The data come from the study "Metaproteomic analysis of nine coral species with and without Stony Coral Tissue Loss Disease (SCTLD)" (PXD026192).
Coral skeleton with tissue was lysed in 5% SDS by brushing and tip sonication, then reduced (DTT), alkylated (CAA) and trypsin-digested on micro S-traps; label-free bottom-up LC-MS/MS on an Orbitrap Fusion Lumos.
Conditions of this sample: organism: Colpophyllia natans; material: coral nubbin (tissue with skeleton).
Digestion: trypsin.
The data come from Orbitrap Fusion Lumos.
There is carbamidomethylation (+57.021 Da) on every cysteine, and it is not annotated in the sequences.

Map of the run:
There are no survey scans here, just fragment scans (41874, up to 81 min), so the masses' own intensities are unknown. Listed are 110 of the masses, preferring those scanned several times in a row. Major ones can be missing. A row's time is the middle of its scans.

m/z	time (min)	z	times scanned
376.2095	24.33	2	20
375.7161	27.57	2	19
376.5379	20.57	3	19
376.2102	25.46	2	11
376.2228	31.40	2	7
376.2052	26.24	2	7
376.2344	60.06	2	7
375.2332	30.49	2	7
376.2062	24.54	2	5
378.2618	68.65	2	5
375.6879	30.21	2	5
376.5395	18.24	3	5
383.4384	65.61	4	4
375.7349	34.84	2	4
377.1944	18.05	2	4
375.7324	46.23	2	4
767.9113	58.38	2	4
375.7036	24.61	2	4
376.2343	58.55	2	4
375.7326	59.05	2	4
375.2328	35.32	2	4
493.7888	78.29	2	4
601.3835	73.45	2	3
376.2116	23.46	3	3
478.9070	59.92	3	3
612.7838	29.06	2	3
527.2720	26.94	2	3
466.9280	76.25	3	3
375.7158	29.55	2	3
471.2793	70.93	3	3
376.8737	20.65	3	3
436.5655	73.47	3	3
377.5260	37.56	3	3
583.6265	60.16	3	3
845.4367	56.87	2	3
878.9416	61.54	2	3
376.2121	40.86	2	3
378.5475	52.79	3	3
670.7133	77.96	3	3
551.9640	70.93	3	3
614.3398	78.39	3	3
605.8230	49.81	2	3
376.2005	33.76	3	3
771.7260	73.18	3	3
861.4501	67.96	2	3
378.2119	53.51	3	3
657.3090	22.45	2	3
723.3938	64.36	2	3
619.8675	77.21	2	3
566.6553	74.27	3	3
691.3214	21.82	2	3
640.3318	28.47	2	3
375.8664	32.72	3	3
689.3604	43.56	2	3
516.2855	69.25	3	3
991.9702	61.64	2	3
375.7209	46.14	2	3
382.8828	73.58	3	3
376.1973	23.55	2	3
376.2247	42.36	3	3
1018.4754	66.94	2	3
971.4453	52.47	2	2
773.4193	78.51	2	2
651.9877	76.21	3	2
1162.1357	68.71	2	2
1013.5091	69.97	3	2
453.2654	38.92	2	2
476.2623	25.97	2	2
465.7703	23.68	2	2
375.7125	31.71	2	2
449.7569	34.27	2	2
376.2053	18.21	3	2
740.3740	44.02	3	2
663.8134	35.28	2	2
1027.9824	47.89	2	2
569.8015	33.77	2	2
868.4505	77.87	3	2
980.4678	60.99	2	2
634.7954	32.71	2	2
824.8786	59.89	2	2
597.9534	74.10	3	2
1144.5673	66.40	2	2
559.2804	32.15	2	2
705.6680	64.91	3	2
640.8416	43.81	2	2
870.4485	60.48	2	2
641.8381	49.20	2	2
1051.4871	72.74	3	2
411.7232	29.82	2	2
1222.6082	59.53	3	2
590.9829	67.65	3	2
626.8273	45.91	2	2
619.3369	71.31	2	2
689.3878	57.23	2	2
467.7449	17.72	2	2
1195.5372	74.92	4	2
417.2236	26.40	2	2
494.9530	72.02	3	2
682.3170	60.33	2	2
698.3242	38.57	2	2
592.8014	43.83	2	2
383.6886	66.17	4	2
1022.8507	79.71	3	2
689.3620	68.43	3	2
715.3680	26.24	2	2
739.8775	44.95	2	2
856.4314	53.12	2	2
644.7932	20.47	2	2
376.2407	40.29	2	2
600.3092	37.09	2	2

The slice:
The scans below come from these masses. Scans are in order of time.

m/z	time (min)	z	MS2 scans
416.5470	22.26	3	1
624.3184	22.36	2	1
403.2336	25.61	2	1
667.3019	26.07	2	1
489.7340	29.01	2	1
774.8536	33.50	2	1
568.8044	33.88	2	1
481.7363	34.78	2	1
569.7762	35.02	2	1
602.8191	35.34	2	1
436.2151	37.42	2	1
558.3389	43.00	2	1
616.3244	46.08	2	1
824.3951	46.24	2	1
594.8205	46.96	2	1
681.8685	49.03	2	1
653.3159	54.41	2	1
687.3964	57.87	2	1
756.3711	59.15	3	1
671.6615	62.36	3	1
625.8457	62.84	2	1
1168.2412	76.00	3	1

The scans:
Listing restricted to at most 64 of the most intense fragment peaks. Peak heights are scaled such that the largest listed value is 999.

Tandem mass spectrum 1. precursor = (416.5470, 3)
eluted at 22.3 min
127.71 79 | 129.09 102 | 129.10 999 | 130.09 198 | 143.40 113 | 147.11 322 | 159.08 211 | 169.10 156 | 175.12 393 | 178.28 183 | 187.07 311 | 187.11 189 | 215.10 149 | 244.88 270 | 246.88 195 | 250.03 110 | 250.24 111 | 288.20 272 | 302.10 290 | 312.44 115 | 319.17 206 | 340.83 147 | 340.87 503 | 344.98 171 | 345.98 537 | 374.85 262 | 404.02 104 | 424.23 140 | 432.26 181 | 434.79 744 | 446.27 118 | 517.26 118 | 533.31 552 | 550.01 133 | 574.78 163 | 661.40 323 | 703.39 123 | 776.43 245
Top hit: VDADADKTLGSR
Assignment confidence: high, 99%
Not ruled out: -
Annotation:
127.71 79 = ? | 129.09 102 = ? | 129.10 999 = ? | 130.09 198 = ? | 143.40 113 = ? | 147.11 322 = ? | 159.08 211 = ? | 169.10 156 = ? | 175.12 393 = y1 | 178.28 183 = ? | 187.07 311 = ? | 187.11 189 = a2 | 215.10 149 = b2 | 244.88 270 = ? | 246.88 195 = ? | 250.03 110 = ? | 250.24 111 = ? | 288.20 272 = ? | 302.10 290 = int. DAD | 312.44 115 = ? | 319.17 206 = y3 | 340.83 147 = ? | 340.87 503 = ? | 344.98 171 = ? | 345.98 537 = ? | 374.85 262 = ? | 404.02 104 = ? | 424.23 140 = y8(2+) | 432.26 181 = y4 | 434.79 744 = ? | 446.27 118 = ? | 517.26 118 = y10(2+) | 533.31 552 = y5 | 550.01 133 = ? | 574.78 163 = y11(2+) | 661.40 323 = y6 | 703.39 123 = ? | 776.43 245 = y7

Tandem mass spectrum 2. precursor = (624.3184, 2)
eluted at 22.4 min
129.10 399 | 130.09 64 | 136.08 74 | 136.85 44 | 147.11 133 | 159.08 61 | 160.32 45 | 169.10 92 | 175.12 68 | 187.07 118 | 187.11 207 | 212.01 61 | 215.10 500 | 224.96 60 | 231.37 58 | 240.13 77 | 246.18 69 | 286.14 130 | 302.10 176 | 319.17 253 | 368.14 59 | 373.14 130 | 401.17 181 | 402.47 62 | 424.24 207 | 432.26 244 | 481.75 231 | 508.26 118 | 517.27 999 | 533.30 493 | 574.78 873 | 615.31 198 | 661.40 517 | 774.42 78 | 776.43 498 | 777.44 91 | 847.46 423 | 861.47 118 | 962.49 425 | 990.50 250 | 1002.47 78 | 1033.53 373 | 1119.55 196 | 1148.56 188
Same neutral mass as scan 1, at another charge and at about the same time. Recurring here: scan 1's y3, y4, y5, y6, y7, y8(2+), y10(2+) and y11(2+).
Top hit: VDADADKTLGSR
Assignment confidence: high, 99%
Not ruled out: -
Annotation:
129.10 399 = ? | 130.09 64 = ? | 136.08 74 = ? | 136.85 44 = ? | 147.11 133 = ? | 159.08 61 = int. DA-CO | 160.32 45 = ? | 169.10 92 = ? | 175.12 68 = y1 | 187.07 118 = int. DA | 187.11 207 = a2 | 212.01 61 = ? | 215.10 500 = b2 | 224.96 60 = ? | 231.37 58 = ? | 240.13 77 = ? | 246.18 69 = ? | 286.14 130 = b3 | 302.10 176 = int. DAD | 319.17 253 = y3 | 368.14 59 = ? | 373.14 130 = int. DADA | 401.17 181 = b4 | 402.47 62 = ? | 424.24 207 = y8(2+) | 432.26 244 = y4 | 481.75 231 = y9(2+) | 508.26 118 = y10-H2O(2+) | 517.27 999 = y10(2+) | 533.30 493 = y5 | 574.78 873 = y11(2+) | 615.31 198 = prec-H2O(2+) | 661.40 517 = y6 | 774.42 78 = ? | 776.43 498 = y7 | 777.44 91 = ? | 847.46 423 = y8 | 861.47 118 = ? | 962.49 425 = y9 | 990.50 250 = ? | 1002.47 78 = ? | 1033.53 373 = y10 | 1119.55 196 = ? | 1148.56 188 = y11

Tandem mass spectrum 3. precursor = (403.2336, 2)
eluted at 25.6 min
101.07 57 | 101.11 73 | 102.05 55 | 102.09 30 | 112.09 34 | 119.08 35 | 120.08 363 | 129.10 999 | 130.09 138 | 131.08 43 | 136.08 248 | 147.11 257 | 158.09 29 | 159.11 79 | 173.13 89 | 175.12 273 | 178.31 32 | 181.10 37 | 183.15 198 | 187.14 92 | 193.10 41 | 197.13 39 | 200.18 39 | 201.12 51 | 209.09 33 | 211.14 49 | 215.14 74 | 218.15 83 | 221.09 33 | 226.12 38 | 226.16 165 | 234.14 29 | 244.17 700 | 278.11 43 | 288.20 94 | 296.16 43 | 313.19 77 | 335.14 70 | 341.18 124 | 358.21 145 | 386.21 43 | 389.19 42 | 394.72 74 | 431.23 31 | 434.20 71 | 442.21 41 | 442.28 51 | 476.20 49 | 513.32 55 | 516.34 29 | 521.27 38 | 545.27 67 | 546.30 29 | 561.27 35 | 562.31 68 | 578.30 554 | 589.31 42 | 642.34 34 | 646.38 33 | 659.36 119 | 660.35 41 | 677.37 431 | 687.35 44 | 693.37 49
Top hit: KVGYNPK
Assignment confidence: high, 99%
Not ruled out: -
Annotation:
101.07 57 = ? | 101.11 73 = a1 | 102.05 55 = ? | 102.09 30 = ? | 112.09 34 = ? | 119.08 35 = ? | 120.08 363 = ? | 129.10 999 = y1-H2O | 130.09 138 = y1-NH3 | 131.08 43 = ? | 136.08 248 = immonium Y | 147.11 257 = y1 | 158.09 29 = ? | 159.11 79 = ? | 173.13 89 = ? | 175.12 273 = ? | 178.31 32 = ? | 181.10 37 = ? | 183.15 198 = ? | 187.14 92 = ? | 193.10 41 = int. GY-CO | 197.13 39 = ? | 200.18 39 = a2 | 201.12 51 = ? | 209.09 33 = ? | 211.14 49 = b2-NH3 | 215.14 74 = ? | 218.15 83 = ? | 221.09 33 = int. GY | 226.12 38 = ? | 226.16 165 = y2-H2O | 234.14 29 = ? | 244.17 700 = y2 | 278.11 43 = int. YN | 288.20 94 = ? | 296.16 43 = ? | 313.19 77 = ? | 335.14 70 = int. GYN | 341.18 124 = y3-NH3 | 358.21 145 = y3 | 386.21 43 = ? | 389.19 42 = ? | 394.72 74 = prec-NH3(2+) | 431.23 31 = b4-NH3 | 434.20 71 = int. VGYN | 442.21 41 = ? | 442.28 51 = ? | 476.20 49 = ? | 513.32 55 = ? | 516.34 29 = ? | 521.27 38 = y4 | 545.27 67 = b5-NH3 | 546.30 29 = ? | 561.27 35 = y5-NH3 | 562.31 68 = b5 | 578.30 554 = y5 | 589.31 42 = ? | 642.34 34 = b6-NH3 | 646.38 33 = ? | 659.36 119 = b6 | 660.35 41 = y6-NH3 | 677.37 431 = y6 | 687.35 44 = ? | 693.37 49 = ?

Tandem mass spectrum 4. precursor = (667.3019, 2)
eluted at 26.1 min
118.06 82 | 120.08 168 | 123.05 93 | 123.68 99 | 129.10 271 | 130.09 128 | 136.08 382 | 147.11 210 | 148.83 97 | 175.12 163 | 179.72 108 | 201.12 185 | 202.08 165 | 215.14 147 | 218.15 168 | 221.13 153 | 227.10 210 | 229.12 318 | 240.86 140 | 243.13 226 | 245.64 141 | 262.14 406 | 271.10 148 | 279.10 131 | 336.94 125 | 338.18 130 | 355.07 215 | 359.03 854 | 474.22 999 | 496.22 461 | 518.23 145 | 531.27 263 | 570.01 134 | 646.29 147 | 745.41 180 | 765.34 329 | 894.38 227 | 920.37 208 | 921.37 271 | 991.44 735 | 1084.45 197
Top hit: IDNPEYQPDDK
Assignment confidence: high, 99%
Not ruled out: -
Annotation:
118.06 82 = ? | 120.08 168 = ? | 123.05 93 = ? | 123.68 99 = ? | 129.10 271 = y1-H2O | 130.09 128 = y1-NH3 | 136.08 382 = immonium Y | 147.11 210 = y1 | 148.83 97 = ? | 175.12 163 = ? | 179.72 108 = ? | 201.12 185 = a2 | 202.08 165 = ? | 215.14 147 = ? | 218.15 168 = ? | 221.13 153 = ? | 227.10 210 = int. PE | 229.12 318 = b2 | 240.86 140 = ? | 243.13 226 = ? | 245.64 141 = ? | 262.14 406 = y2 | 271.10 148 = ? | 279.10 131 = ? | 336.94 125 = ? | 338.18 130 = ? | 355.07 215 = ? | 359.03 854 = ? | 474.22 999 = y4 | 496.22 461 = y8(2+) | 518.23 145 = int. PEYQ | 531.27 263 = ? | 570.01 134 = ? | 646.29 147 = ? | 745.41 180 = ? | 765.34 329 = y6 | 894.38 227 = y7 | 920.37 208 = ? | 921.37 271 = ? | 991.44 735 = y8 | 1084.45 197 = ?

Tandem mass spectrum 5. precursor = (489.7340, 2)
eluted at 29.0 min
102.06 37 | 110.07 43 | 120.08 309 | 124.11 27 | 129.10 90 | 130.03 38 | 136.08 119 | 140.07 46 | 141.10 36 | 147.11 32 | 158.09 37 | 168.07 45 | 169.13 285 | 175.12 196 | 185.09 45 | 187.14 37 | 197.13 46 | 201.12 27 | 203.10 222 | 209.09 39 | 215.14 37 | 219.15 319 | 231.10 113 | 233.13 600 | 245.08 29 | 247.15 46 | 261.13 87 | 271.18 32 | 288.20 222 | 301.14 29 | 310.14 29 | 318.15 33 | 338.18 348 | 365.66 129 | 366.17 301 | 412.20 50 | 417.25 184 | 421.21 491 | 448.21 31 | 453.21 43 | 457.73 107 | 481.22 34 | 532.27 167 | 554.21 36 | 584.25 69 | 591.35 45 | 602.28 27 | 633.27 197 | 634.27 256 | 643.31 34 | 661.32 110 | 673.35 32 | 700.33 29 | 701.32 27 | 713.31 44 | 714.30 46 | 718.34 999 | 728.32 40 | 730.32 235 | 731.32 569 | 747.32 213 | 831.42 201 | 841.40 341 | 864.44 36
Top hit: M(ox)LGEDELR
Assignment confidence: high, 99%
Not ruled out: -
Annotation:
102.06 37 = immonium E | 110.07 43 = ? | 120.08 309 = ? | 124.11 27 = ? | 129.10 90 = ? | 130.03 38 = ? | 136.08 119 = ? | 140.07 46 = ? | 141.10 36 = ? | 147.11 32 = ? | 158.09 37 = y1-NH3 | 168.07 45 = ? | 169.13 285 = ? | 175.12 196 = y1 | 185.09 45 = ? | 187.14 37 = ? | 197.13 46 = b2-CH4SO | 201.12 27 = ? | 203.10 222 = ? | 209.09 39 = ? | 215.14 37 = ? | 219.15 319 = ? | 231.10 113 = ? | 233.13 600 = a2 | 245.08 29 = ? | 247.15 46 = ? | 261.13 87 = b2 | 271.18 32 = y2-NH3 | 288.20 222 = y2 | 301.14 29 = ? | 310.14 29 = ? | 318.15 33 = b3 | 338.18 348 = ? | 365.66 129 = ? | 366.17 301 = ? | 412.20 50 = ? | 417.25 184 = y3 | 421.21 491 = ? | 448.21 31 = ? | 453.21 43 = ? | 457.73 107 = prec-CH4SO(2+) | 481.22 34 = prec-NH3(2+) | 532.27 167 = y4 | 554.21 36 = ? | 584.25 69 = ? | 591.35 45 = ? | 602.28 27 = ? | 633.27 197 = ? | 634.27 256 = ? | 643.31 34 = y5-H2O | 661.32 110 = y5 | 673.35 32 = ? | 700.33 29 = y6-H2O | 701.32 27 = y6-NH3 | 713.31 44 = ? | 714.30 46 = ? | 718.34 999 = y6 | 728.32 40 = ? | 730.32 235 = ? | 731.32 569 = ? | 747.32 213 = ? | 831.42 201 = y7 | 841.40 341 = ? | 864.44 36 = ?

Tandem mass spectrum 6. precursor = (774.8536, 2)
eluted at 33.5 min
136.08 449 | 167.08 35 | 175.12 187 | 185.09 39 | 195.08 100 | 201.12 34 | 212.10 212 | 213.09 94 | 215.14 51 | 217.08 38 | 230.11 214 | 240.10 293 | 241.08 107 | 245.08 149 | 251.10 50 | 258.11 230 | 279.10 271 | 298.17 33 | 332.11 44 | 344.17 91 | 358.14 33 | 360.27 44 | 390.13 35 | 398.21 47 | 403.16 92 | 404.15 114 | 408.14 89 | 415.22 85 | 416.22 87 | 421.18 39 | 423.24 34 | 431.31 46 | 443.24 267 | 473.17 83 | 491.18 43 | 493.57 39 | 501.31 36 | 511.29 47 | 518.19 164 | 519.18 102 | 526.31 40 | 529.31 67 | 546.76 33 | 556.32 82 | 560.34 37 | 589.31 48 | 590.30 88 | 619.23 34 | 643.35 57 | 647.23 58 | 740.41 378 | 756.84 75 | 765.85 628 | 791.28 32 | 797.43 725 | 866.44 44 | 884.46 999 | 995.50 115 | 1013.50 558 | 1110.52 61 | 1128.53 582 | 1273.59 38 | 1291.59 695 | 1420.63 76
Top hit: no confident match

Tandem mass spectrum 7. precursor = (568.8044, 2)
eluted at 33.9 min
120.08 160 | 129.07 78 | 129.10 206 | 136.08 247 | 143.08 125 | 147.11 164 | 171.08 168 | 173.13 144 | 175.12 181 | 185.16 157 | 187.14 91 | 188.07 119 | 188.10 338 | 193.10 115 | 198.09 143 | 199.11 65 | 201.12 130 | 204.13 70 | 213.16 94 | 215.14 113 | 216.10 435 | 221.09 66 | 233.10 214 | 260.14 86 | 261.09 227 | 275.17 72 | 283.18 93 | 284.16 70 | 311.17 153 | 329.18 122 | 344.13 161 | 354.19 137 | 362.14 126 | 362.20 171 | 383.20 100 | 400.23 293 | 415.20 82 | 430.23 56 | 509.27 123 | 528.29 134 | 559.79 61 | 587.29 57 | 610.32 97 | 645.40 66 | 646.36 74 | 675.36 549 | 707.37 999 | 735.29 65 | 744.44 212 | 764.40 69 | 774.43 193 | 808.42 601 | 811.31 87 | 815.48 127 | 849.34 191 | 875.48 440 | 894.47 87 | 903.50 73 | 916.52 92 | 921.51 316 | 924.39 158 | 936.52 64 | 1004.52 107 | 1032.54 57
Top hit: NTLTPTFSAGK
Assignment confidence: high, 99%
Not ruled out: -
Annotation:
120.08 160 = immonium F | 129.07 78 = int. AG | 129.10 206 = y1-H2O | 136.08 247 = ? | 143.08 125 = ? | 147.11 164 = y1 | 171.08 168 = ? | 173.13 144 = ? | 175.12 181 = ? | 185.16 157 = ? | 187.14 91 = int. TL-CO | 188.07 119 = ? | 188.10 338 = a2 | 193.10 115 = ? | 198.09 143 = b2-H2O | 199.11 65 = int. TP | 201.12 130 = ? | 204.13 70 = y2 | 213.16 94 = ? | 215.14 113 = int. TL | 216.10 435 = b2 | 221.09 66 = ? | 233.10 214 = ? | 260.14 86 = ? | 261.09 227 = ? | 275.17 72 = y3 | 283.18 93 = ? | 284.16 70 = ? | 311.17 153 = b3-H2O | 329.18 122 = b3 | 344.13 161 = ? | 354.19 137 = y7(2+) | 362.14 126 = ? | 362.20 171 = y4 | 383.20 100 = ? | 400.23 293 = ? | 415.20 82 = ? | 430.23 56 = b4 | 509.27 123 = y5 | 528.29 134 = ? | 559.79 61 = ? | 587.29 57 = ? | 610.32 97 = y6 | 645.40 66 = ? | 646.36 74 = ? | 675.36 549 = ? | 707.37 999 = y7 | 735.29 65 = ? | 744.44 212 = ? | 764.40 69 = ? | 774.43 193 = ? | 808.42 601 = y8 | 811.31 87 = ? | 815.48 127 = ? | 849.34 191 = ? | 875.48 440 = ? | 894.47 87 = ? | 903.50 73 = y9-H2O | 916.52 92 = ? | 921.51 316 = y9 | 924.39 158 = ? | 936.52 64 = ? | 1004.52 107 = ? | 1032.54 57 = ?

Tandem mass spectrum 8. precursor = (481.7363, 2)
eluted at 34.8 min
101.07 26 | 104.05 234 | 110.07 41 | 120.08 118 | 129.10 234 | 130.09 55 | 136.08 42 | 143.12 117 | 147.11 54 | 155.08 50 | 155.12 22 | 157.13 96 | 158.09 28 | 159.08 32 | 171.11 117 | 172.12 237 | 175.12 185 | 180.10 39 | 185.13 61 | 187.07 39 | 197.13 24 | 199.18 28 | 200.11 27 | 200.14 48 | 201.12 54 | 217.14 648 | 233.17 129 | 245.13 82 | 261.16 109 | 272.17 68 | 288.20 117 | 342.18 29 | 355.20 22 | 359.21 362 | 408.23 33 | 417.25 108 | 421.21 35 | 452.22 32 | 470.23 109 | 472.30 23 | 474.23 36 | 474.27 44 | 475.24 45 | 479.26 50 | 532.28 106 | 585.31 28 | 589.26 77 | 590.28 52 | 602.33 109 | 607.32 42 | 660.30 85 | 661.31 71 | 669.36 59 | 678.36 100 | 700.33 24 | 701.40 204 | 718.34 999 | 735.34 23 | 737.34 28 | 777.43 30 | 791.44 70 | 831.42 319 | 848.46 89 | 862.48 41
Compared with scan 5, this peptide measures about 16.00 Da lighter. Shared peaks include that scan's y1, y2, y3, y4, y5, y6 and y7. Shifted by that mass: that scan's b2 to 245.13.
Top hit: MLGEDELR
Assignment confidence: high, 99%
Not ruled out: -
Annotation:
101.07 26 = ? | 104.05 234 = immonium M | 110.07 41 = ? | 120.08 118 = ? | 129.10 234 = ? | 130.09 55 = ? | 136.08 42 = ? | 143.12 117 = int. LG-CO | 147.11 54 = ? | 155.08 50 = ? | 155.12 22 = ? | 157.13 96 = ? | 158.09 28 = y1-NH3 | 159.08 32 = int. GE-CO | 171.11 117 = int. LG | 172.12 237 = ? | 175.12 185 = y1 | 180.10 39 = ? | 185.13 61 = ? | 187.07 39 = int. GE | 197.13 24 = ? | 199.18 28 = ? | 200.11 27 = ? | 200.14 48 = ? | 201.12 54 = ? | 217.14 648 = a2 | 233.17 129 = ? | 245.13 82 = b2 | 261.16 109 = ? | 272.17 68 = ? | 288.20 117 = y2 | 342.18 29 = ? | 355.20 22 = ? | 359.21 362 = ? | 408.23 33 = ? | 417.25 108 = y3 | 421.21 35 = ? | 452.22 32 = ? | 470.23 109 = ? | 472.30 23 = ? | 474.23 36 = ? | 474.27 44 = ? | 475.24 45 = ? | 479.26 50 = ? | 532.28 106 = y4 | 585.31 28 = ? | 589.26 77 = ? | 590.28 52 = ? | 602.33 109 = ? | 607.32 42 = ? | 660.30 85 = ? | 661.31 71 = y5 | 669.36 59 = ? | 678.36 100 = ? | 700.33 24 = y6-H2O | 701.40 204 = ? | 718.34 999 = y6 | 735.34 23 = ? | 737.34 28 = ? | 777.43 30 = ? | 791.44 70 = ? | 831.42 319 = y7 | 848.46 89 = ? | 862.48 41 = ?

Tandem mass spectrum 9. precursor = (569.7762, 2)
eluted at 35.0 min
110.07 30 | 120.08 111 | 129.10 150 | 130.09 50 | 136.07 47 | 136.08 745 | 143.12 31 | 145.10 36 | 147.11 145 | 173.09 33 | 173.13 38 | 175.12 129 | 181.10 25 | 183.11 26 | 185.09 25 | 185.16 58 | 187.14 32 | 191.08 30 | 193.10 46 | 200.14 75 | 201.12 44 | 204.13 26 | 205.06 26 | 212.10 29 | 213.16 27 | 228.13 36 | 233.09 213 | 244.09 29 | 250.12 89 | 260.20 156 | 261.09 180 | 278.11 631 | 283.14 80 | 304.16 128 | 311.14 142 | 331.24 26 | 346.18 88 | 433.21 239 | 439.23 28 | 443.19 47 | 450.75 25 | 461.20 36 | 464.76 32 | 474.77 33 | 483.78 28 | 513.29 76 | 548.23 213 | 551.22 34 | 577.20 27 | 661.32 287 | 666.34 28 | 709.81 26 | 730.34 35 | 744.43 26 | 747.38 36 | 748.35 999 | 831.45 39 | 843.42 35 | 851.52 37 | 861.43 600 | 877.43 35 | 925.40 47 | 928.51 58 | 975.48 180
Top hit: YNISIDEER
Assignment confidence: fairly high, 95%
Not ruled out: -
Annotation:
110.07 30 = ? | 120.08 111 = ? | 129.10 150 = ? | 130.09 50 = ? | 136.07 47 = ? | 136.08 745 = immonium Y | 143.12 31 = ? | 145.10 36 = ? | 147.11 145 = ? | 173.09 33 = ? | 173.13 38 = int. IS-CO | 175.12 129 = y1 | 181.10 25 = ? | 183.11 26 = int. IS-H2O | 185.09 25 = ? | 185.16 58 = ? | 187.14 32 = ? | 191.08 30 = ? | 193.10 46 = ? | 200.14 75 = int. NI-CO | 201.12 44 = int. IS | 204.13 26 = ? | 205.06 26 = ? | 212.10 29 = ? | 213.16 27 = ? | 228.13 36 = int. NI | 233.09 213 = ? | 244.09 29 = ? | 250.12 89 = a2 | 260.20 156 = ? | 261.09 180 = b2-NH3 | 278.11 631 = b2 | 283.14 80 = ? | 304.16 128 = y2 | 311.14 142 = ? | 331.24 26 = ? | 346.18 88 = ? | 433.21 239 = y3 | 439.23 28 = ? | 443.19 47 = ? | 450.75 25 = ? | 461.20 36 = b4-NH3 | 464.76 32 = ? | 474.77 33 = ? | 483.78 28 = ? | 513.29 76 = ? | 548.23 213 = y4 | 551.22 34 = ? | 577.20 27 = ? | 661.32 287 = y5 | 666.34 28 = ? | 709.81 26 = ? | 730.34 35 = y6-H2O | 744.43 26 = ? | 747.38 36 = ? | 748.35 999 = y6 | 831.45 39 = ? | 843.42 35 = y7-H2O | 851.52 37 = ? | 861.43 600 = y7 | 877.43 35 = ? | 925.40 47 = ? | 928.51 58 = ? | 975.48 180 = y8

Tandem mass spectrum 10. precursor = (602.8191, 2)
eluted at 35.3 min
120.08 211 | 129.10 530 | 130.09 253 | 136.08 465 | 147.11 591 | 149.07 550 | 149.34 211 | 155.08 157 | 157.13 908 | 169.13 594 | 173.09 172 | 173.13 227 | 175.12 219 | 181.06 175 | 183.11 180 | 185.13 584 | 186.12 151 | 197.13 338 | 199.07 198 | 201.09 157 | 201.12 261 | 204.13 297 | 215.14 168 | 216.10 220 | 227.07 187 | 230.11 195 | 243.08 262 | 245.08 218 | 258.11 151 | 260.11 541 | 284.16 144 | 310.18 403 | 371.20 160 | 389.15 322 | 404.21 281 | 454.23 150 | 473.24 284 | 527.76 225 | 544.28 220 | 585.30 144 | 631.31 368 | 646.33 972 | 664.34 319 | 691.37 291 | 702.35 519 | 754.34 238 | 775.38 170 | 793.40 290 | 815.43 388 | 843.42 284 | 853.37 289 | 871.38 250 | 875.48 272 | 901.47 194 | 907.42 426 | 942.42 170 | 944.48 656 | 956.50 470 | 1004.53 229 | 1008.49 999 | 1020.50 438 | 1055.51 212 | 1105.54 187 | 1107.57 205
Top hit: AILDQM(ox)IAEGK
Assignment confidence: high, 99%
Not ruled out: -
Annotation:
120.08 211 = ? | 129.10 530 = y1-H2O | 130.09 253 = y1-NH3 | 136.08 465 = ? | 147.11 591 = y1 | 149.07 550 = ? | 149.34 211 = ? | 155.08 157 = ? | 157.13 908 = a2 | 169.13 594 = ? | 173.09 172 = ? | 173.13 227 = ? | 175.12 219 = ? | 181.06 175 = ? | 183.11 180 = ? | 185.13 584 = b2 | 186.12 151 = y2-H2O | 197.13 338 = ? | 199.07 198 = ? | 201.09 157 = ? | 201.12 261 = ? | 204.13 297 = y2 | 215.14 168 = ? | 216.10 220 = ? | 227.07 187 = ? | 230.11 195 = ? | 243.08 262 = ? | 245.08 218 = ? | 258.11 151 = int. AEG | 260.11 541 = ? | 284.16 144 = ? | 310.18 403 = ? | 371.20 160 = ? | 389.15 322 = ? | 404.21 281 = y4 | 454.23 150 = ? | 473.24 284 = ? | 527.76 225 = ? | 544.28 220 = ? | 585.30 144 = ? | 631.31 368 = ? | 646.33 972 = ? | 664.34 319 = y6 | 691.37 291 = ? | 702.35 519 = ? | 754.34 238 = ? | 775.38 170 = ? | 793.40 290 = ? | 815.43 388 = ? | 843.42 284 = y8-CH4SO | 853.37 289 = ? | 871.38 250 = ? | 875.48 272 = ? | 901.47 194 = ? | 907.42 426 = y8 | 942.42 170 = ? | 944.48 656 = ? | 956.50 470 = y9-CH4SO | 1004.53 229 = ? | 1008.49 999 = ? | 1020.50 438 = y9 | 1055.51 212 = ? | 1105.54 187 = ? | 1107.57 205 = ?
Probably mixed in: MQELASAYYK, charge 2, m/z 602.29; its peaks: 260.11 b2, 310.18 y2, 389.15 b3, 473.24 y3, 544.28 y4, 631.31 y5, 702.35 y6, 815.43 y7, 944.48 y8

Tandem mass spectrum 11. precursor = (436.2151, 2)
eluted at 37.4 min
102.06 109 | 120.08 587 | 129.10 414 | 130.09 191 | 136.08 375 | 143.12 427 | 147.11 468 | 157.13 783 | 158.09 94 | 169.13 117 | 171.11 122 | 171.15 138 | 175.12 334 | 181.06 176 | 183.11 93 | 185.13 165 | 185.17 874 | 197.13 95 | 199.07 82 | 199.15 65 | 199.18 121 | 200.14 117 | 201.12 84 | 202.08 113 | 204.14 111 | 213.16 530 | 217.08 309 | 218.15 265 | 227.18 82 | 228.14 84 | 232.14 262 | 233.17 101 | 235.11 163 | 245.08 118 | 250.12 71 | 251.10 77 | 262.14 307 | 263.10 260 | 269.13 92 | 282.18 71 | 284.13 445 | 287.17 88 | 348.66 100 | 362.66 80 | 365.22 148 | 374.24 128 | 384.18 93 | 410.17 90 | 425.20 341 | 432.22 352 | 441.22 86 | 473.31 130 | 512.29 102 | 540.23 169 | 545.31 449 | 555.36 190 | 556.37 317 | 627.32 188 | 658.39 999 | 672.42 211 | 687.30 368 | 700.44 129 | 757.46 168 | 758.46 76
Top hit: ALFDYDK
Assignment confidence: fairly high, 85%
Not ruled out: -
Annotation:
102.06 109 = ? | 120.08 587 = immonium F | 129.10 414 = y1-H2O | 130.09 191 = y1-NH3 | 136.08 375 = immonium Y | 143.12 427 = ? | 147.11 468 = y1 | 157.13 783 = a2 | 158.09 94 = ? | 169.13 117 = ? | 171.11 122 = ? | 171.15 138 = ? | 175.12 334 = ? | 181.06 176 = ? | 183.11 93 = ? | 185.13 165 = b2 | 185.17 874 = ? | 197.13 95 = ? | 199.07 82 = ? | 199.15 65 = ? | 199.18 121 = ? | 200.14 117 = ? | 201.12 84 = ? | 202.08 113 = ? | 204.14 111 = ? | 213.16 530 = ? | 217.08 309 = ? | 218.15 265 = ? | 227.18 82 = ? | 228.14 84 = ? | 232.14 262 = ? | 233.17 101 = ? | 235.11 163 = ? | 245.08 118 = ? | 250.12 71 = ? | 251.10 77 = ? | 262.14 307 = y2 | 263.10 260 = ? | 269.13 92 = ? | 282.18 71 = ? | 284.13 445 = ? | 287.17 88 = ? | 348.66 100 = ? | 362.66 80 = ? | 365.22 148 = ? | 374.24 128 = ? | 384.18 93 = ? | 410.17 90 = ? | 425.20 341 = y3 | 432.22 352 = ? | 441.22 86 = ? | 473.31 130 = ? | 512.29 102 = ? | 540.23 169 = y4 | 545.31 449 = ? | 555.36 190 = ? | 556.37 317 = ? | 627.32 188 = ? | 658.39 999 = ? | 672.42 211 = ? | 687.30 368 = y5 | 700.44 129 = ? | 757.46 168 = ? | 758.46 76 = ?

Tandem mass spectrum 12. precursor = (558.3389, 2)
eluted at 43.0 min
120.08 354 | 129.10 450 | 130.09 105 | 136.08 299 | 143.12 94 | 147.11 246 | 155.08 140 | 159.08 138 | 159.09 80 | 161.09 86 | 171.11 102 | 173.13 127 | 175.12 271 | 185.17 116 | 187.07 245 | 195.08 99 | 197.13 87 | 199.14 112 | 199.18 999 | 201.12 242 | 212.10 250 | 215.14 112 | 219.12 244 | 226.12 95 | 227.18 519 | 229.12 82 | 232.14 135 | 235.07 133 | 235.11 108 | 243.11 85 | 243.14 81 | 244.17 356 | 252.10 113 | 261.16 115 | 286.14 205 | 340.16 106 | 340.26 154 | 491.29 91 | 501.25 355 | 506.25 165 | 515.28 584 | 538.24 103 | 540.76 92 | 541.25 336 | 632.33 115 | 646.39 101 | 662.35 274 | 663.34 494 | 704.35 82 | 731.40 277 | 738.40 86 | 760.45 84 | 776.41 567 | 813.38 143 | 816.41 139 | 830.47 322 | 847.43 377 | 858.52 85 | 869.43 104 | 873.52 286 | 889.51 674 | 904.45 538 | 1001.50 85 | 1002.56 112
Top hit: IILIGDSTVGK
Assignment confidence: high, 98%
Not ruled out: -
Annotation:
120.08 354 = ? | 129.10 450 = y1-H2O | 130.09 105 = y1-NH3 | 136.08 299 = ? | 143.12 94 = ? | 147.11 246 = y1 | 155.08 140 = ? | 159.08 138 = ? | 159.09 80 = ? | 161.09 86 = ? | 171.11 102 = ? | 173.13 127 = ? | 175.12 271 = ? | 185.17 116 = ? | 187.07 245 = ? | 195.08 99 = ? | 197.13 87 = ? | 199.14 112 = ? | 199.18 999 = a2 | 201.12 242 = ? | 212.10 250 = ? | 215.14 112 = ? | 219.12 244 = ? | 226.12 95 = ? | 227.18 519 = b2 | 229.12 82 = ? | 232.14 135 = ? | 235.07 133 = ? | 235.11 108 = ? | 243.11 85 = ? | 243.14 81 = ? | 244.17 356 = ? | 252.10 113 = ? | 261.16 115 = ? | 286.14 205 = int. IGD | 340.16 106 = ? | 340.26 154 = b3 | 491.29 91 = y5 | 501.25 355 = ? | 506.25 165 = ? | 515.28 584 = ? | 538.24 103 = ? | 540.76 92 = ? | 541.25 336 = ? | 632.33 115 = ? | 646.39 101 = ? | 662.35 274 = ? | 663.34 494 = y7 | 704.35 82 = ? | 731.40 277 = ? | 738.40 86 = ? | 760.45 84 = ? | 776.41 567 = y8 | 813.38 143 = ? | 816.41 139 = ? | 830.47 322 = ? | 847.43 377 = ? | 858.52 85 = ? | 869.43 104 = ? | 873.52 286 = ? | 889.51 674 = y9 | 904.45 538 = ? | 1001.50 85 = ? | 1002.56 112 = ?

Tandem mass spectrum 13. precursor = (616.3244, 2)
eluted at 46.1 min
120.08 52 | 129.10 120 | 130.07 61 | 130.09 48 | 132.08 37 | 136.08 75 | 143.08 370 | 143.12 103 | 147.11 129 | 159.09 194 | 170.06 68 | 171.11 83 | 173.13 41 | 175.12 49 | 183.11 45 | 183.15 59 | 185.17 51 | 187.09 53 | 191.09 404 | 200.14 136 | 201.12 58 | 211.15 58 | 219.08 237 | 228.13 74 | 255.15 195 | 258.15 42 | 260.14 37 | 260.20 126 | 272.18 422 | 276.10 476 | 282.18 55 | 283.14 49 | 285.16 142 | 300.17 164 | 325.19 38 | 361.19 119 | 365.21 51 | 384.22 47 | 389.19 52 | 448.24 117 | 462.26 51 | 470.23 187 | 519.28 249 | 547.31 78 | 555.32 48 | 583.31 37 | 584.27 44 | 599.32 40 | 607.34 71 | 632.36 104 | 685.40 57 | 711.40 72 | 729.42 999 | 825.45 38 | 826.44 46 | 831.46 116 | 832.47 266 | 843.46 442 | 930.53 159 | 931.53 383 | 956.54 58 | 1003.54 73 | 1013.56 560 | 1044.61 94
Top hit: AM(ox)GLNPLGSDLK
Assignment confidence: high, 99%
Not ruled out: -
Annotation:
120.08 52 = ? | 129.10 120 = y1-H2O | 130.07 61 = ? | 130.09 48 = y1-NH3 | 132.08 37 = ? | 136.08 75 = ? | 143.08 370 = ? | 143.12 103 = int. GL-CO | 147.11 129 = y1 | 159.09 194 = ? | 170.06 68 = ? | 171.11 83 = int. GL | 173.13 41 = ? | 175.12 49 = ? | 183.11 45 = ? | 183.15 59 = int. PL-CO | 185.17 51 = ? | 187.09 53 = ? | 191.09 404 = a2 | 200.14 136 = ? | 201.12 58 = ? | 211.15 58 = int. PL | 219.08 237 = b2 | 228.13 74 = int. LN | 255.15 195 = ? | 258.15 42 = int. LGS | 260.14 37 = ? | 260.20 126 = y2 | 272.18 422 = ? | 276.10 476 = b3 | 282.18 55 = ? | 283.14 49 = ? | 285.16 142 = int. GLN | 300.17 164 = ? | 325.19 38 = b4-CH4SO | 361.19 119 = a4 | 365.21 51 = y7(2+) | 384.22 47 = ? | 389.19 52 = b4 | 448.24 117 = ? | 462.26 51 = y4 | 470.23 187 = int. PLGSD | 519.28 249 = y5 | 547.31 78 = ? | 555.32 48 = ? | 583.31 37 = int. PLGSDL | 584.27 44 = ? | 599.32 40 = ? | 607.34 71 = ? | 632.36 104 = y6 | 685.40 57 = ? | 711.40 72 = y7-H2O | 729.42 999 = y7 | 825.45 38 = y8-H2O | 826.44 46 = y8-NH3 | 831.46 116 = ? | 832.47 266 = ? | 843.46 442 = y8 | 930.53 159 = ? | 931.53 383 = ? | 956.54 58 = y9 | 1003.54 73 = ? | 1013.56 560 = y10 | 1044.61 94 = ?

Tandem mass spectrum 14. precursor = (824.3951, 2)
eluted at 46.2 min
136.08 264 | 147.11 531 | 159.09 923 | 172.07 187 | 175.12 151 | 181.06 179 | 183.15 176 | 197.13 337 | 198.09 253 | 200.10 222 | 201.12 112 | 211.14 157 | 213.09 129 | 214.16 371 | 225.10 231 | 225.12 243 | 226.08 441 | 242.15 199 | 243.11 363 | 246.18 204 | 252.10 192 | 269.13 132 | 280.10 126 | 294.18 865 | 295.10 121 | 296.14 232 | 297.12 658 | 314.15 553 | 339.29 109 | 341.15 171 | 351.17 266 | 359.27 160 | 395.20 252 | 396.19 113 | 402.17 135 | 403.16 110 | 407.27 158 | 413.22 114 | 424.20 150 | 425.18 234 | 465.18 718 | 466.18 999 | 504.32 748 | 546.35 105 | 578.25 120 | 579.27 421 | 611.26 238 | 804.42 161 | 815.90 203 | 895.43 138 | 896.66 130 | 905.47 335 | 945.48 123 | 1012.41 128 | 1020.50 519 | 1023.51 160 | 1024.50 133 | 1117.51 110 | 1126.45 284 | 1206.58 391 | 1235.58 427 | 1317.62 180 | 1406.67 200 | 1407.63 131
Top hit: QNAQWDTGENPIFK
Assignment confidence: high, 99%
Not ruled out: -
Annotation:
136.08 264 = ? | 147.11 531 = y1 | 159.09 923 = immonium W | 172.07 187 = ? | 175.12 151 = ? | 181.06 179 = ? | 183.15 176 = int. PI-CO | 197.13 337 = ? | 198.09 253 = ? | 200.10 222 = int. AQ | 201.12 112 = ? | 211.14 157 = int. PI | 213.09 129 = ? | 214.16 371 = ? | 225.10 231 = b2-H2O | 225.12 243 = ? | 226.08 441 = b2-NH3 | 242.15 199 = ? | 243.11 363 = b2 | 246.18 204 = ? | 252.10 192 = ? | 269.13 132 = ? | 280.10 126 = ? | 294.18 865 = y2 | 295.10 121 = ? | 296.14 232 = b3-H2O | 297.12 658 = b3-NH3 | 314.15 553 = b3 | 339.29 109 = ? | 341.15 171 = int. ENP | 351.17 266 = ? | 359.27 160 = ? | 395.20 252 = ? | 396.19 113 = ? | 402.17 135 = int. TGEN | 403.16 110 = int. WDT | 407.27 158 = y3 | 413.22 114 = ? | 424.20 150 = b4-H2O | 425.18 234 = b4-NH3 | 465.18 718 = ? | 466.18 999 = ? | 504.32 748 = y4 | 546.35 105 = ? | 578.25 120 = ? | 579.27 421 = ? | 611.26 238 = b5-NH3 | 804.42 161 = y7 | 815.90 203 = ? | 895.43 138 = ? | 896.66 130 = ? | 905.47 335 = y8 | 945.48 123 = ? | 1012.41 128 = b9-H2O | 1020.50 519 = y9 | 1023.51 160 = ? | 1024.50 133 = ? | 1117.51 110 = ? | 1126.45 284 = b10-H2O | 1206.58 391 = y10 | 1235.58 427 = ? | 1317.62 180 = y11-NH3 | 1406.67 200 = ? | 1407.63 131 = ?

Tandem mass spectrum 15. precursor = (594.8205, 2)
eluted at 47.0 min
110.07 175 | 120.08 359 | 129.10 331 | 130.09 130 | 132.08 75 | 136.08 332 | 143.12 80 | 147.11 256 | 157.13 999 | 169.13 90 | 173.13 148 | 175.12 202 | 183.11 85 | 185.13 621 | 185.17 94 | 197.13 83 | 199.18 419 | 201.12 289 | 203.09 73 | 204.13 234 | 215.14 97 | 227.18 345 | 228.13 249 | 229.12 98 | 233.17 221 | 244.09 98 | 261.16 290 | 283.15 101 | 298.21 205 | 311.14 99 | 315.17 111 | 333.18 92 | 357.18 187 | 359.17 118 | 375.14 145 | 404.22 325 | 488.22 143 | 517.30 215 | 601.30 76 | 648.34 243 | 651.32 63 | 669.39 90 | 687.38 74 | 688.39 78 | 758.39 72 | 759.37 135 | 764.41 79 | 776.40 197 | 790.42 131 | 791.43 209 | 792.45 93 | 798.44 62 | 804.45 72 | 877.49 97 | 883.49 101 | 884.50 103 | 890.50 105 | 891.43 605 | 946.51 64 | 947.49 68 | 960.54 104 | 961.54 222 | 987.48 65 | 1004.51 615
Against scan 10, the neutral mass is about 16.00 Da lighter. Recurring here: that scan's b2, y1, y2 and y4. Shifted by that mass: that scan's y6 to 648.34, y8 to 891.43, y9 to 1004.51.
Top hit: AILDQMIAEGK
Assignment confidence: high, 99%
Not ruled out: -
Annotation:
110.07 175 = ? | 120.08 359 = ? | 129.10 331 = y1-H2O | 130.09 130 = y1-NH3 | 132.08 75 = ? | 136.08 332 = ? | 143.12 80 = ? | 147.11 256 = y1 | 157.13 999 = a2 | 169.13 90 = ? | 173.13 148 = ? | 175.12 202 = ? | 183.11 85 = ? | 185.13 621 = b2 | 185.17 94 = ? | 197.13 83 = ? | 199.18 419 = int. IL-CO | 201.12 289 = int. LD-CO | 203.09 73 = ? | 204.13 234 = y2 | 215.14 97 = ? | 227.18 345 = int. IL | 228.13 249 = ? | 229.12 98 = int. LD | 233.17 221 = ? | 244.09 98 = int. DQ | 261.16 290 = ? | 283.15 101 = ? | 298.21 205 = b3 | 311.14 99 = ? | 315.17 111 = y3-H2O | 333.18 92 = y3 | 357.18 187 = int. LDQ | 359.17 118 = ? | 375.14 145 = int. DQM | 404.22 325 = y4 | 488.22 143 = int. LDQM | 517.30 215 = y5 | 601.30 76 = ? | 648.34 243 = y6 | 651.32 63 = ? | 669.39 90 = ? | 687.38 74 = ? | 688.39 78 = ? | 758.39 72 = y7-H2O | 759.37 135 = y7-NH3 | 764.41 79 = ? | 776.40 197 = y7 | 790.42 131 = ? | 791.43 209 = ? | 792.45 93 = ? | 798.44 62 = ? | 804.45 72 = ? | 877.49 97 = ? | 883.49 101 = ? | 884.50 103 = ? | 890.50 105 = ? | 891.43 605 = y8 | 946.51 64 = ? | 947.49 68 = ? | 960.54 104 = ? | 961.54 222 = ? | 987.48 65 = y9-NH3 | 1004.51 615 = y9

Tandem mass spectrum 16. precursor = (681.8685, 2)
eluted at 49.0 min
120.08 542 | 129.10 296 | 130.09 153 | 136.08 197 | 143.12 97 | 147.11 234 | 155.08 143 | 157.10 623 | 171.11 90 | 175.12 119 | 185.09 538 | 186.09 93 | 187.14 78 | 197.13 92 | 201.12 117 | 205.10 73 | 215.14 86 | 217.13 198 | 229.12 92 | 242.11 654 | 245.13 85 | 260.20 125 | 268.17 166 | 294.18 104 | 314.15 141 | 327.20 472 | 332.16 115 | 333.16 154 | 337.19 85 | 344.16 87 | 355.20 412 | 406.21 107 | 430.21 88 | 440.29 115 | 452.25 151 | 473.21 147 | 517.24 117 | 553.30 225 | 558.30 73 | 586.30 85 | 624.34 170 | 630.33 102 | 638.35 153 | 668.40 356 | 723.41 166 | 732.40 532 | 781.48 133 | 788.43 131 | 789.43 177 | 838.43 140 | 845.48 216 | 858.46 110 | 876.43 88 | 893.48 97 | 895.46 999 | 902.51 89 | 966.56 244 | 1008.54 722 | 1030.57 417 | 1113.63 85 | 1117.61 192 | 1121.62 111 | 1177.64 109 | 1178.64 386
Top hit: SPGLVGEVATGTFK
Assignment confidence: high, 99%
Not ruled out: -
Annotation:
120.08 542 = immonium F | 129.10 296 = y1-H2O | 130.09 153 = y1-NH3 | 136.08 197 = ? | 143.12 97 = int. GL-CO | 147.11 234 = y1 | 155.08 143 = int. PG | 157.10 623 = a2 | 171.11 90 = int. GL | 175.12 119 = ? | 185.09 538 = b2 | 186.09 93 = ? | 187.14 78 = ? | 197.13 92 = ? | 201.12 117 = int. EV-CO | 205.10 73 = ? | 215.14 86 = ? | 217.13 198 = ? | 229.12 92 = int. EV | 242.11 654 = b3 | 245.13 85 = ? | 260.20 125 = ? | 268.17 166 = int. PGL | 294.18 104 = y2 | 314.15 141 = ? | 327.20 472 = a4 | 332.16 115 = ? | 333.16 154 = ? | 337.19 85 = b4-H2O | 344.16 87 = ? | 355.20 412 = b4 | 406.21 107 = ? | 430.21 88 = ? | 440.29 115 = ? | 452.25 151 = y4 | 473.21 147 = ? | 517.24 117 = ? | 553.30 225 = y5 | 558.30 73 = ? | 586.30 85 = ? | 624.34 170 = y6 | 630.33 102 = ? | 638.35 153 = y13(2+) | 668.40 356 = ? | 723.41 166 = y7 | 732.40 532 = ? | 781.48 133 = ? | 788.43 131 = ? | 789.43 177 = ? | 838.43 140 = ? | 845.48 216 = ? | 858.46 110 = ? | 876.43 88 = ? | 893.48 97 = b10-H2O | 895.46 999 = ? | 902.51 89 = ? | 966.56 244 = ? | 1008.54 722 = y10 | 1030.57 417 = ? | 1113.63 85 = ? | 1117.61 192 = ? | 1121.62 111 = y11 | 1177.64 109 = ? | 1178.64 386 = y12

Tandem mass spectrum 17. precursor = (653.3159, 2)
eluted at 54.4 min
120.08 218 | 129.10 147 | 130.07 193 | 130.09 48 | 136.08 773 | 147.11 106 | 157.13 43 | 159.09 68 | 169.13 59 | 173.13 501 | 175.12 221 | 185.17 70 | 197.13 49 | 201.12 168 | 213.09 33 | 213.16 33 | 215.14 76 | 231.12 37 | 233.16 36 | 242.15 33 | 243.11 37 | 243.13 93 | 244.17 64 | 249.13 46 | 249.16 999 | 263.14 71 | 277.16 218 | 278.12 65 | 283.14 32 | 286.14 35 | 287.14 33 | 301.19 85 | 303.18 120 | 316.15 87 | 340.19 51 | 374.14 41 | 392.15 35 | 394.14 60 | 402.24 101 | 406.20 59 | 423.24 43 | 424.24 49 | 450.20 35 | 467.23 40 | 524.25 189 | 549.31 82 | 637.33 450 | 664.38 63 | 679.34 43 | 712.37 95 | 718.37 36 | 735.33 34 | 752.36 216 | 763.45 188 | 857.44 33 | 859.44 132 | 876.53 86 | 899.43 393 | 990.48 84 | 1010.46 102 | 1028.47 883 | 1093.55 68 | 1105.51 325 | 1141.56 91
Top hit: TVDMFYFTGPK
Assignment confidence: high, 99%
Not ruled out: -
Annotation:
120.08 218 = immonium F | 129.10 147 = y1-H2O | 130.07 193 = ? | 130.09 48 = y1-NH3 | 136.08 773 = immonium Y | 147.11 106 = y1 | 157.13 43 = ? | 159.09 68 = ? | 169.13 59 = ? | 173.13 501 = a2 | 175.12 221 = ? | 185.17 70 = ? | 197.13 49 = ? | 201.12 168 = b2 | 213.09 33 = ? | 213.16 33 = ? | 215.14 76 = ? | 231.12 37 = ? | 233.16 36 = ? | 242.15 33 = ? | 243.11 37 = ? | 243.13 93 = ? | 244.17 64 = y2 | 249.13 46 = ? | 249.16 999 = ? | 263.14 71 = ? | 277.16 218 = ? | 278.12 65 = ? | 283.14 32 = ? | 286.14 35 = ? | 287.14 33 = ? | 301.19 85 = y3 | 303.18 120 = ? | 316.15 87 = b3 | 340.19 51 = ? | 374.14 41 = ? | 392.15 35 = ? | 394.14 60 = int. DMF | 402.24 101 = y4 | 406.20 59 = ? | 423.24 43 = ? | 424.24 49 = ? | 450.20 35 = ? | 467.23 40 = ? | 524.25 189 = ? | 549.31 82 = y5 | 637.33 450 = ? | 664.38 63 = ? | 679.34 43 = ? | 712.37 95 = y6 | 718.37 36 = ? | 735.33 34 = ? | 752.36 216 = ? | 763.45 188 = ? | 857.44 33 = ? | 859.44 132 = y7 | 876.53 86 = ? | 899.43 393 = ? | 990.48 84 = y8 | 1010.46 102 = ? | 1028.47 883 = ? | 1093.55 68 = ? | 1105.51 325 = y9 | 1141.56 91 = ?

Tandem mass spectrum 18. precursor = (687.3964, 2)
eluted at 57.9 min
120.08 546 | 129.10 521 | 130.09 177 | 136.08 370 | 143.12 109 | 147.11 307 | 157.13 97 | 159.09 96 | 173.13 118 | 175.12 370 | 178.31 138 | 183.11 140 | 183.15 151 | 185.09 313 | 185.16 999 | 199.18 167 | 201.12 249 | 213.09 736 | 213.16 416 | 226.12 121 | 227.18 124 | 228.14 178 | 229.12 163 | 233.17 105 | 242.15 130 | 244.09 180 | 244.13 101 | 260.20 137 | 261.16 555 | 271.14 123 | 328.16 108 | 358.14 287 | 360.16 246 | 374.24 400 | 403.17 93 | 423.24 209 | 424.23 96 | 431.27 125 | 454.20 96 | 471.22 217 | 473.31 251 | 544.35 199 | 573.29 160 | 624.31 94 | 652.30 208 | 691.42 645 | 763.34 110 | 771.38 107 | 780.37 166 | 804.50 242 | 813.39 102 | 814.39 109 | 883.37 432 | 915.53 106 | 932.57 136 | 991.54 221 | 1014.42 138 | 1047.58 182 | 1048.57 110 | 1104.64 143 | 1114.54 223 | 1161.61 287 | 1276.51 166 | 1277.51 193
Top hit: VLNDQIFAVLNK
Assignment confidence: high, 99%
Not ruled out: -
Annotation:
120.08 546 = immonium F | 129.10 521 = y1-H2O | 130.09 177 = y1-NH3 | 136.08 370 = ? | 143.12 109 = ? | 147.11 307 = y1 | 157.13 97 = ? | 159.09 96 = ? | 173.13 118 = ? | 175.12 370 = ? | 178.31 138 = ? | 183.11 140 = ? | 183.15 151 = ? | 185.09 313 = ? | 185.16 999 = a2 | 199.18 167 = ? | 201.12 249 = ? | 213.09 736 = ? | 213.16 416 = b2 | 226.12 121 = ? | 227.18 124 = ? | 228.14 178 = ? | 229.12 163 = ? | 233.17 105 = ? | 242.15 130 = ? | 244.09 180 = ? | 244.13 101 = y2-NH3 | 260.20 137 = ? | 261.16 555 = y2 | 271.14 123 = ? | 328.16 108 = ? | 358.14 287 = int. NDQ | 360.16 246 = ? | 374.24 400 = y3 | 403.17 93 = ? | 423.24 209 = ? | 424.23 96 = ? | 431.27 125 = ? | 454.20 96 = ? | 471.22 217 = int. LNDQ | 473.31 251 = y4 | 544.35 199 = y5 | 573.29 160 = ? | 624.31 94 = ? | 652.30 208 = ? | 691.42 645 = y6 | 763.34 110 = ? | 771.38 107 = ? | 780.37 166 = ? | 804.50 242 = y7 | 813.39 102 = ? | 814.39 109 = ? | 883.37 432 = ? | 915.53 106 = y8-NH3 | 932.57 136 = y8 | 991.54 221 = ? | 1014.42 138 = ? | 1047.58 182 = y9 | 1048.57 110 = ? | 1104.64 143 = ? | 1114.54 223 = ? | 1161.61 287 = y10 | 1276.51 166 = ? | 1277.51 193 = ?

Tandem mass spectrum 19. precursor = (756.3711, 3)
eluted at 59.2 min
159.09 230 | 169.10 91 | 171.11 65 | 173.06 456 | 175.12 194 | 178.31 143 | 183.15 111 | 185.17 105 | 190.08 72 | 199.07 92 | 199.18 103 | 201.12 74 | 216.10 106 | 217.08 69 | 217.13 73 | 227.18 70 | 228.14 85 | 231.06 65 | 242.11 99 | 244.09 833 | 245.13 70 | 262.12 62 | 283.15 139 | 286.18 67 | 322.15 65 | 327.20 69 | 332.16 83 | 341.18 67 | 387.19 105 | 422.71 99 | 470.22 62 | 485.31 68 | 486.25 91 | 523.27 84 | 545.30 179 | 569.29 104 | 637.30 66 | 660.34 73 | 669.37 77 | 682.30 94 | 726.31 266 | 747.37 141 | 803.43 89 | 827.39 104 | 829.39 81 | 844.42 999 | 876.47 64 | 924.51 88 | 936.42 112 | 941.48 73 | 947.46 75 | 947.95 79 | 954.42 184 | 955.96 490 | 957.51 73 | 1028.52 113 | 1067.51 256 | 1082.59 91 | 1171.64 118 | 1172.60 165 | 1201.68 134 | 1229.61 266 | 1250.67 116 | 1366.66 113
Top hit: none found

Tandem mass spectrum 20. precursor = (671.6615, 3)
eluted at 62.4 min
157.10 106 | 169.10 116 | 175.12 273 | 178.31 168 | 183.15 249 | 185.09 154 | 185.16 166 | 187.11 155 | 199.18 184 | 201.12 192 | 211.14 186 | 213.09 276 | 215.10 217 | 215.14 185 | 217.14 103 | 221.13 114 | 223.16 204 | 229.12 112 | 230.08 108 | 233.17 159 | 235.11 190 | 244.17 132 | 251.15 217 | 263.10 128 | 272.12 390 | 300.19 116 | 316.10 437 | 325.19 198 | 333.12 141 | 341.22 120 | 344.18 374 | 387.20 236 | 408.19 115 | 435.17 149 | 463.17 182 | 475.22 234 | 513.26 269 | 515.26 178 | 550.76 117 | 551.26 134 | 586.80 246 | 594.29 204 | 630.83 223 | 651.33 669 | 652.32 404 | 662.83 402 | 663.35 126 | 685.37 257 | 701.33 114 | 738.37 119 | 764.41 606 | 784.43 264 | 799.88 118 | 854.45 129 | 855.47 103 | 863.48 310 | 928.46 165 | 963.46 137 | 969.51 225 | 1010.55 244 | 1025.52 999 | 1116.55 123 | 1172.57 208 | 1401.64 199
Top hit: no confident match

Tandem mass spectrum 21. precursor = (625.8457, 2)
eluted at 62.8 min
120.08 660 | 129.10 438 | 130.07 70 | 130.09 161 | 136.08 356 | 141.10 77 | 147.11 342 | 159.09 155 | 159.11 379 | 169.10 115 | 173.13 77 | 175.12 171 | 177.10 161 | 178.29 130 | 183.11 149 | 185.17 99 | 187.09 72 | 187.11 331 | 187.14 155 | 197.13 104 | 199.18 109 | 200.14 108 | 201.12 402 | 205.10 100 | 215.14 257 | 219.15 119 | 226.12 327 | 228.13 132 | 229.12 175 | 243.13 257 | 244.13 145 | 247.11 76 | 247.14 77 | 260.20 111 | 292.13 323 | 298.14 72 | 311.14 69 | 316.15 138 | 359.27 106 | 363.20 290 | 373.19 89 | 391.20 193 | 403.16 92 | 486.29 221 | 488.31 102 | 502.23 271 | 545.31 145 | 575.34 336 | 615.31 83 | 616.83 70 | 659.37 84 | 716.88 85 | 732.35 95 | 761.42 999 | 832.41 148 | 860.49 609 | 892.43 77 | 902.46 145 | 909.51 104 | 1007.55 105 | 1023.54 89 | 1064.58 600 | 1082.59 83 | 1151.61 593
Top hit: unidentified

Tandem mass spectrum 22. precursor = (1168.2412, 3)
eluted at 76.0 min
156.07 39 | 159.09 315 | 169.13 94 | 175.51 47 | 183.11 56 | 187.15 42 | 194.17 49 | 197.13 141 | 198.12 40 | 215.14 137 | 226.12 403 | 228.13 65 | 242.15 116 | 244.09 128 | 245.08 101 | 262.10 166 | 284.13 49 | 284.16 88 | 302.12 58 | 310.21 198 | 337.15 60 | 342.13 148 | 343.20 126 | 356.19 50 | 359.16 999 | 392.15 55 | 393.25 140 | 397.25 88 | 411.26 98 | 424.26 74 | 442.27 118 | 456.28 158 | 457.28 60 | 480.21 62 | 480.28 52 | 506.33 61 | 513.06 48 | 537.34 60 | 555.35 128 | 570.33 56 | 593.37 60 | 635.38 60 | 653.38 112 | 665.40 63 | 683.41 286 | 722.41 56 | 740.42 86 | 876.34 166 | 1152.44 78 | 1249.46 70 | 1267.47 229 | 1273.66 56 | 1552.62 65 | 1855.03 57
Top hit: ITLQVQPADESFNDFEDWVAVSPVLTIEPQD
Assignment confidence: low, 60%
Not ruled out: -
Annotation:
156.07 39 = ? | 159.09 315 = immonium W | 169.13 94 = ? | 175.51 47 = ? | 183.11 56 = ? | 187.15 42 = a2 | 194.17 49 = ? | 197.13 141 = b2-H2O | 198.12 40 = int. QP-CO | 215.14 137 = b2 | 226.12 403 = int. QP | 228.13 65 = int. QV | 242.15 116 = int. LQ | 244.09 128 = y2-H2O | 245.08 101 = y2-NH3 | 262.10 166 = y2 | 284.13 49 = int. PAD | 284.16 88 = int. VSP | 302.12 58 = int. DW | 310.21 198 = b3-H2O | 337.15 60 = ? | 342.13 148 = y3-NH3 | 343.20 126 = int. TLQ | 356.19 50 = int. QVQ | 359.16 999 = y3 | 392.15 55 = int. DFE | 393.25 140 = ? | 397.25 88 = int. SPVL | 411.26 98 = int. PVLT | 424.26 74 = ? | 442.27 118 = int. TLQV | 456.28 158 = b4 | 457.28 60 = ? | 480.21 62 = ? | 480.28 52 = ? | 506.33 61 = ? | 513.06 48 = ? | 537.34 60 = b5-H2O | 555.35 128 = b5 | 570.33 56 = ? | 593.37 60 = ? | 635.38 60 = ? | 653.38 112 = int. PVLTIE | 665.40 63 = b6-H2O | 683.41 286 = b6 | 722.41 56 = ? | 740.42 86 = ? | 876.34 166 = ? | 1152.44 78 = ? | 1249.46 70 = ? | 1267.47 229 = ? | 1273.66 56 = ? | 1552.62 65 = ? | 1855.03 57 = ?

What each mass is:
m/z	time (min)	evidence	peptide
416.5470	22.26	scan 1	VDADADKTLGSR
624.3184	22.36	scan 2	VDADADKTLGSR
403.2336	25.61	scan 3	KVGYNPK
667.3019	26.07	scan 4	IDNPEYQPDDK
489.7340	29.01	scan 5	M(ox)LGEDELR
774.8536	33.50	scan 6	unknown
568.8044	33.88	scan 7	NTLTPTFSAGK
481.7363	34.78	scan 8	MLGEDELR
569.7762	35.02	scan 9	YNISIDEER
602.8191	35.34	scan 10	AILDQM(ox)IAEGK
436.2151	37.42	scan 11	ALFDYDK
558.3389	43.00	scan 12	IILIGDSTVGK
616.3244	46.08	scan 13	AM(ox)GLNPLGSDLK
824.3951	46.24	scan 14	QNAQWDTGENPIFK
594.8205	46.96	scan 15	AILDQMIAEGK
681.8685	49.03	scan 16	SPGLVGEVATGTFK
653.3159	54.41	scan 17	TVDMFYFTGPK
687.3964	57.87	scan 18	VLNDQIFAVLNK
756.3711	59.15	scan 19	unknown
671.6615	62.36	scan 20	unknown
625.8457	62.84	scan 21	unknown
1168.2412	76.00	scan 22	ITLQVQPADESFNDFEDWVAVSPVLTIEPQD (uncertain)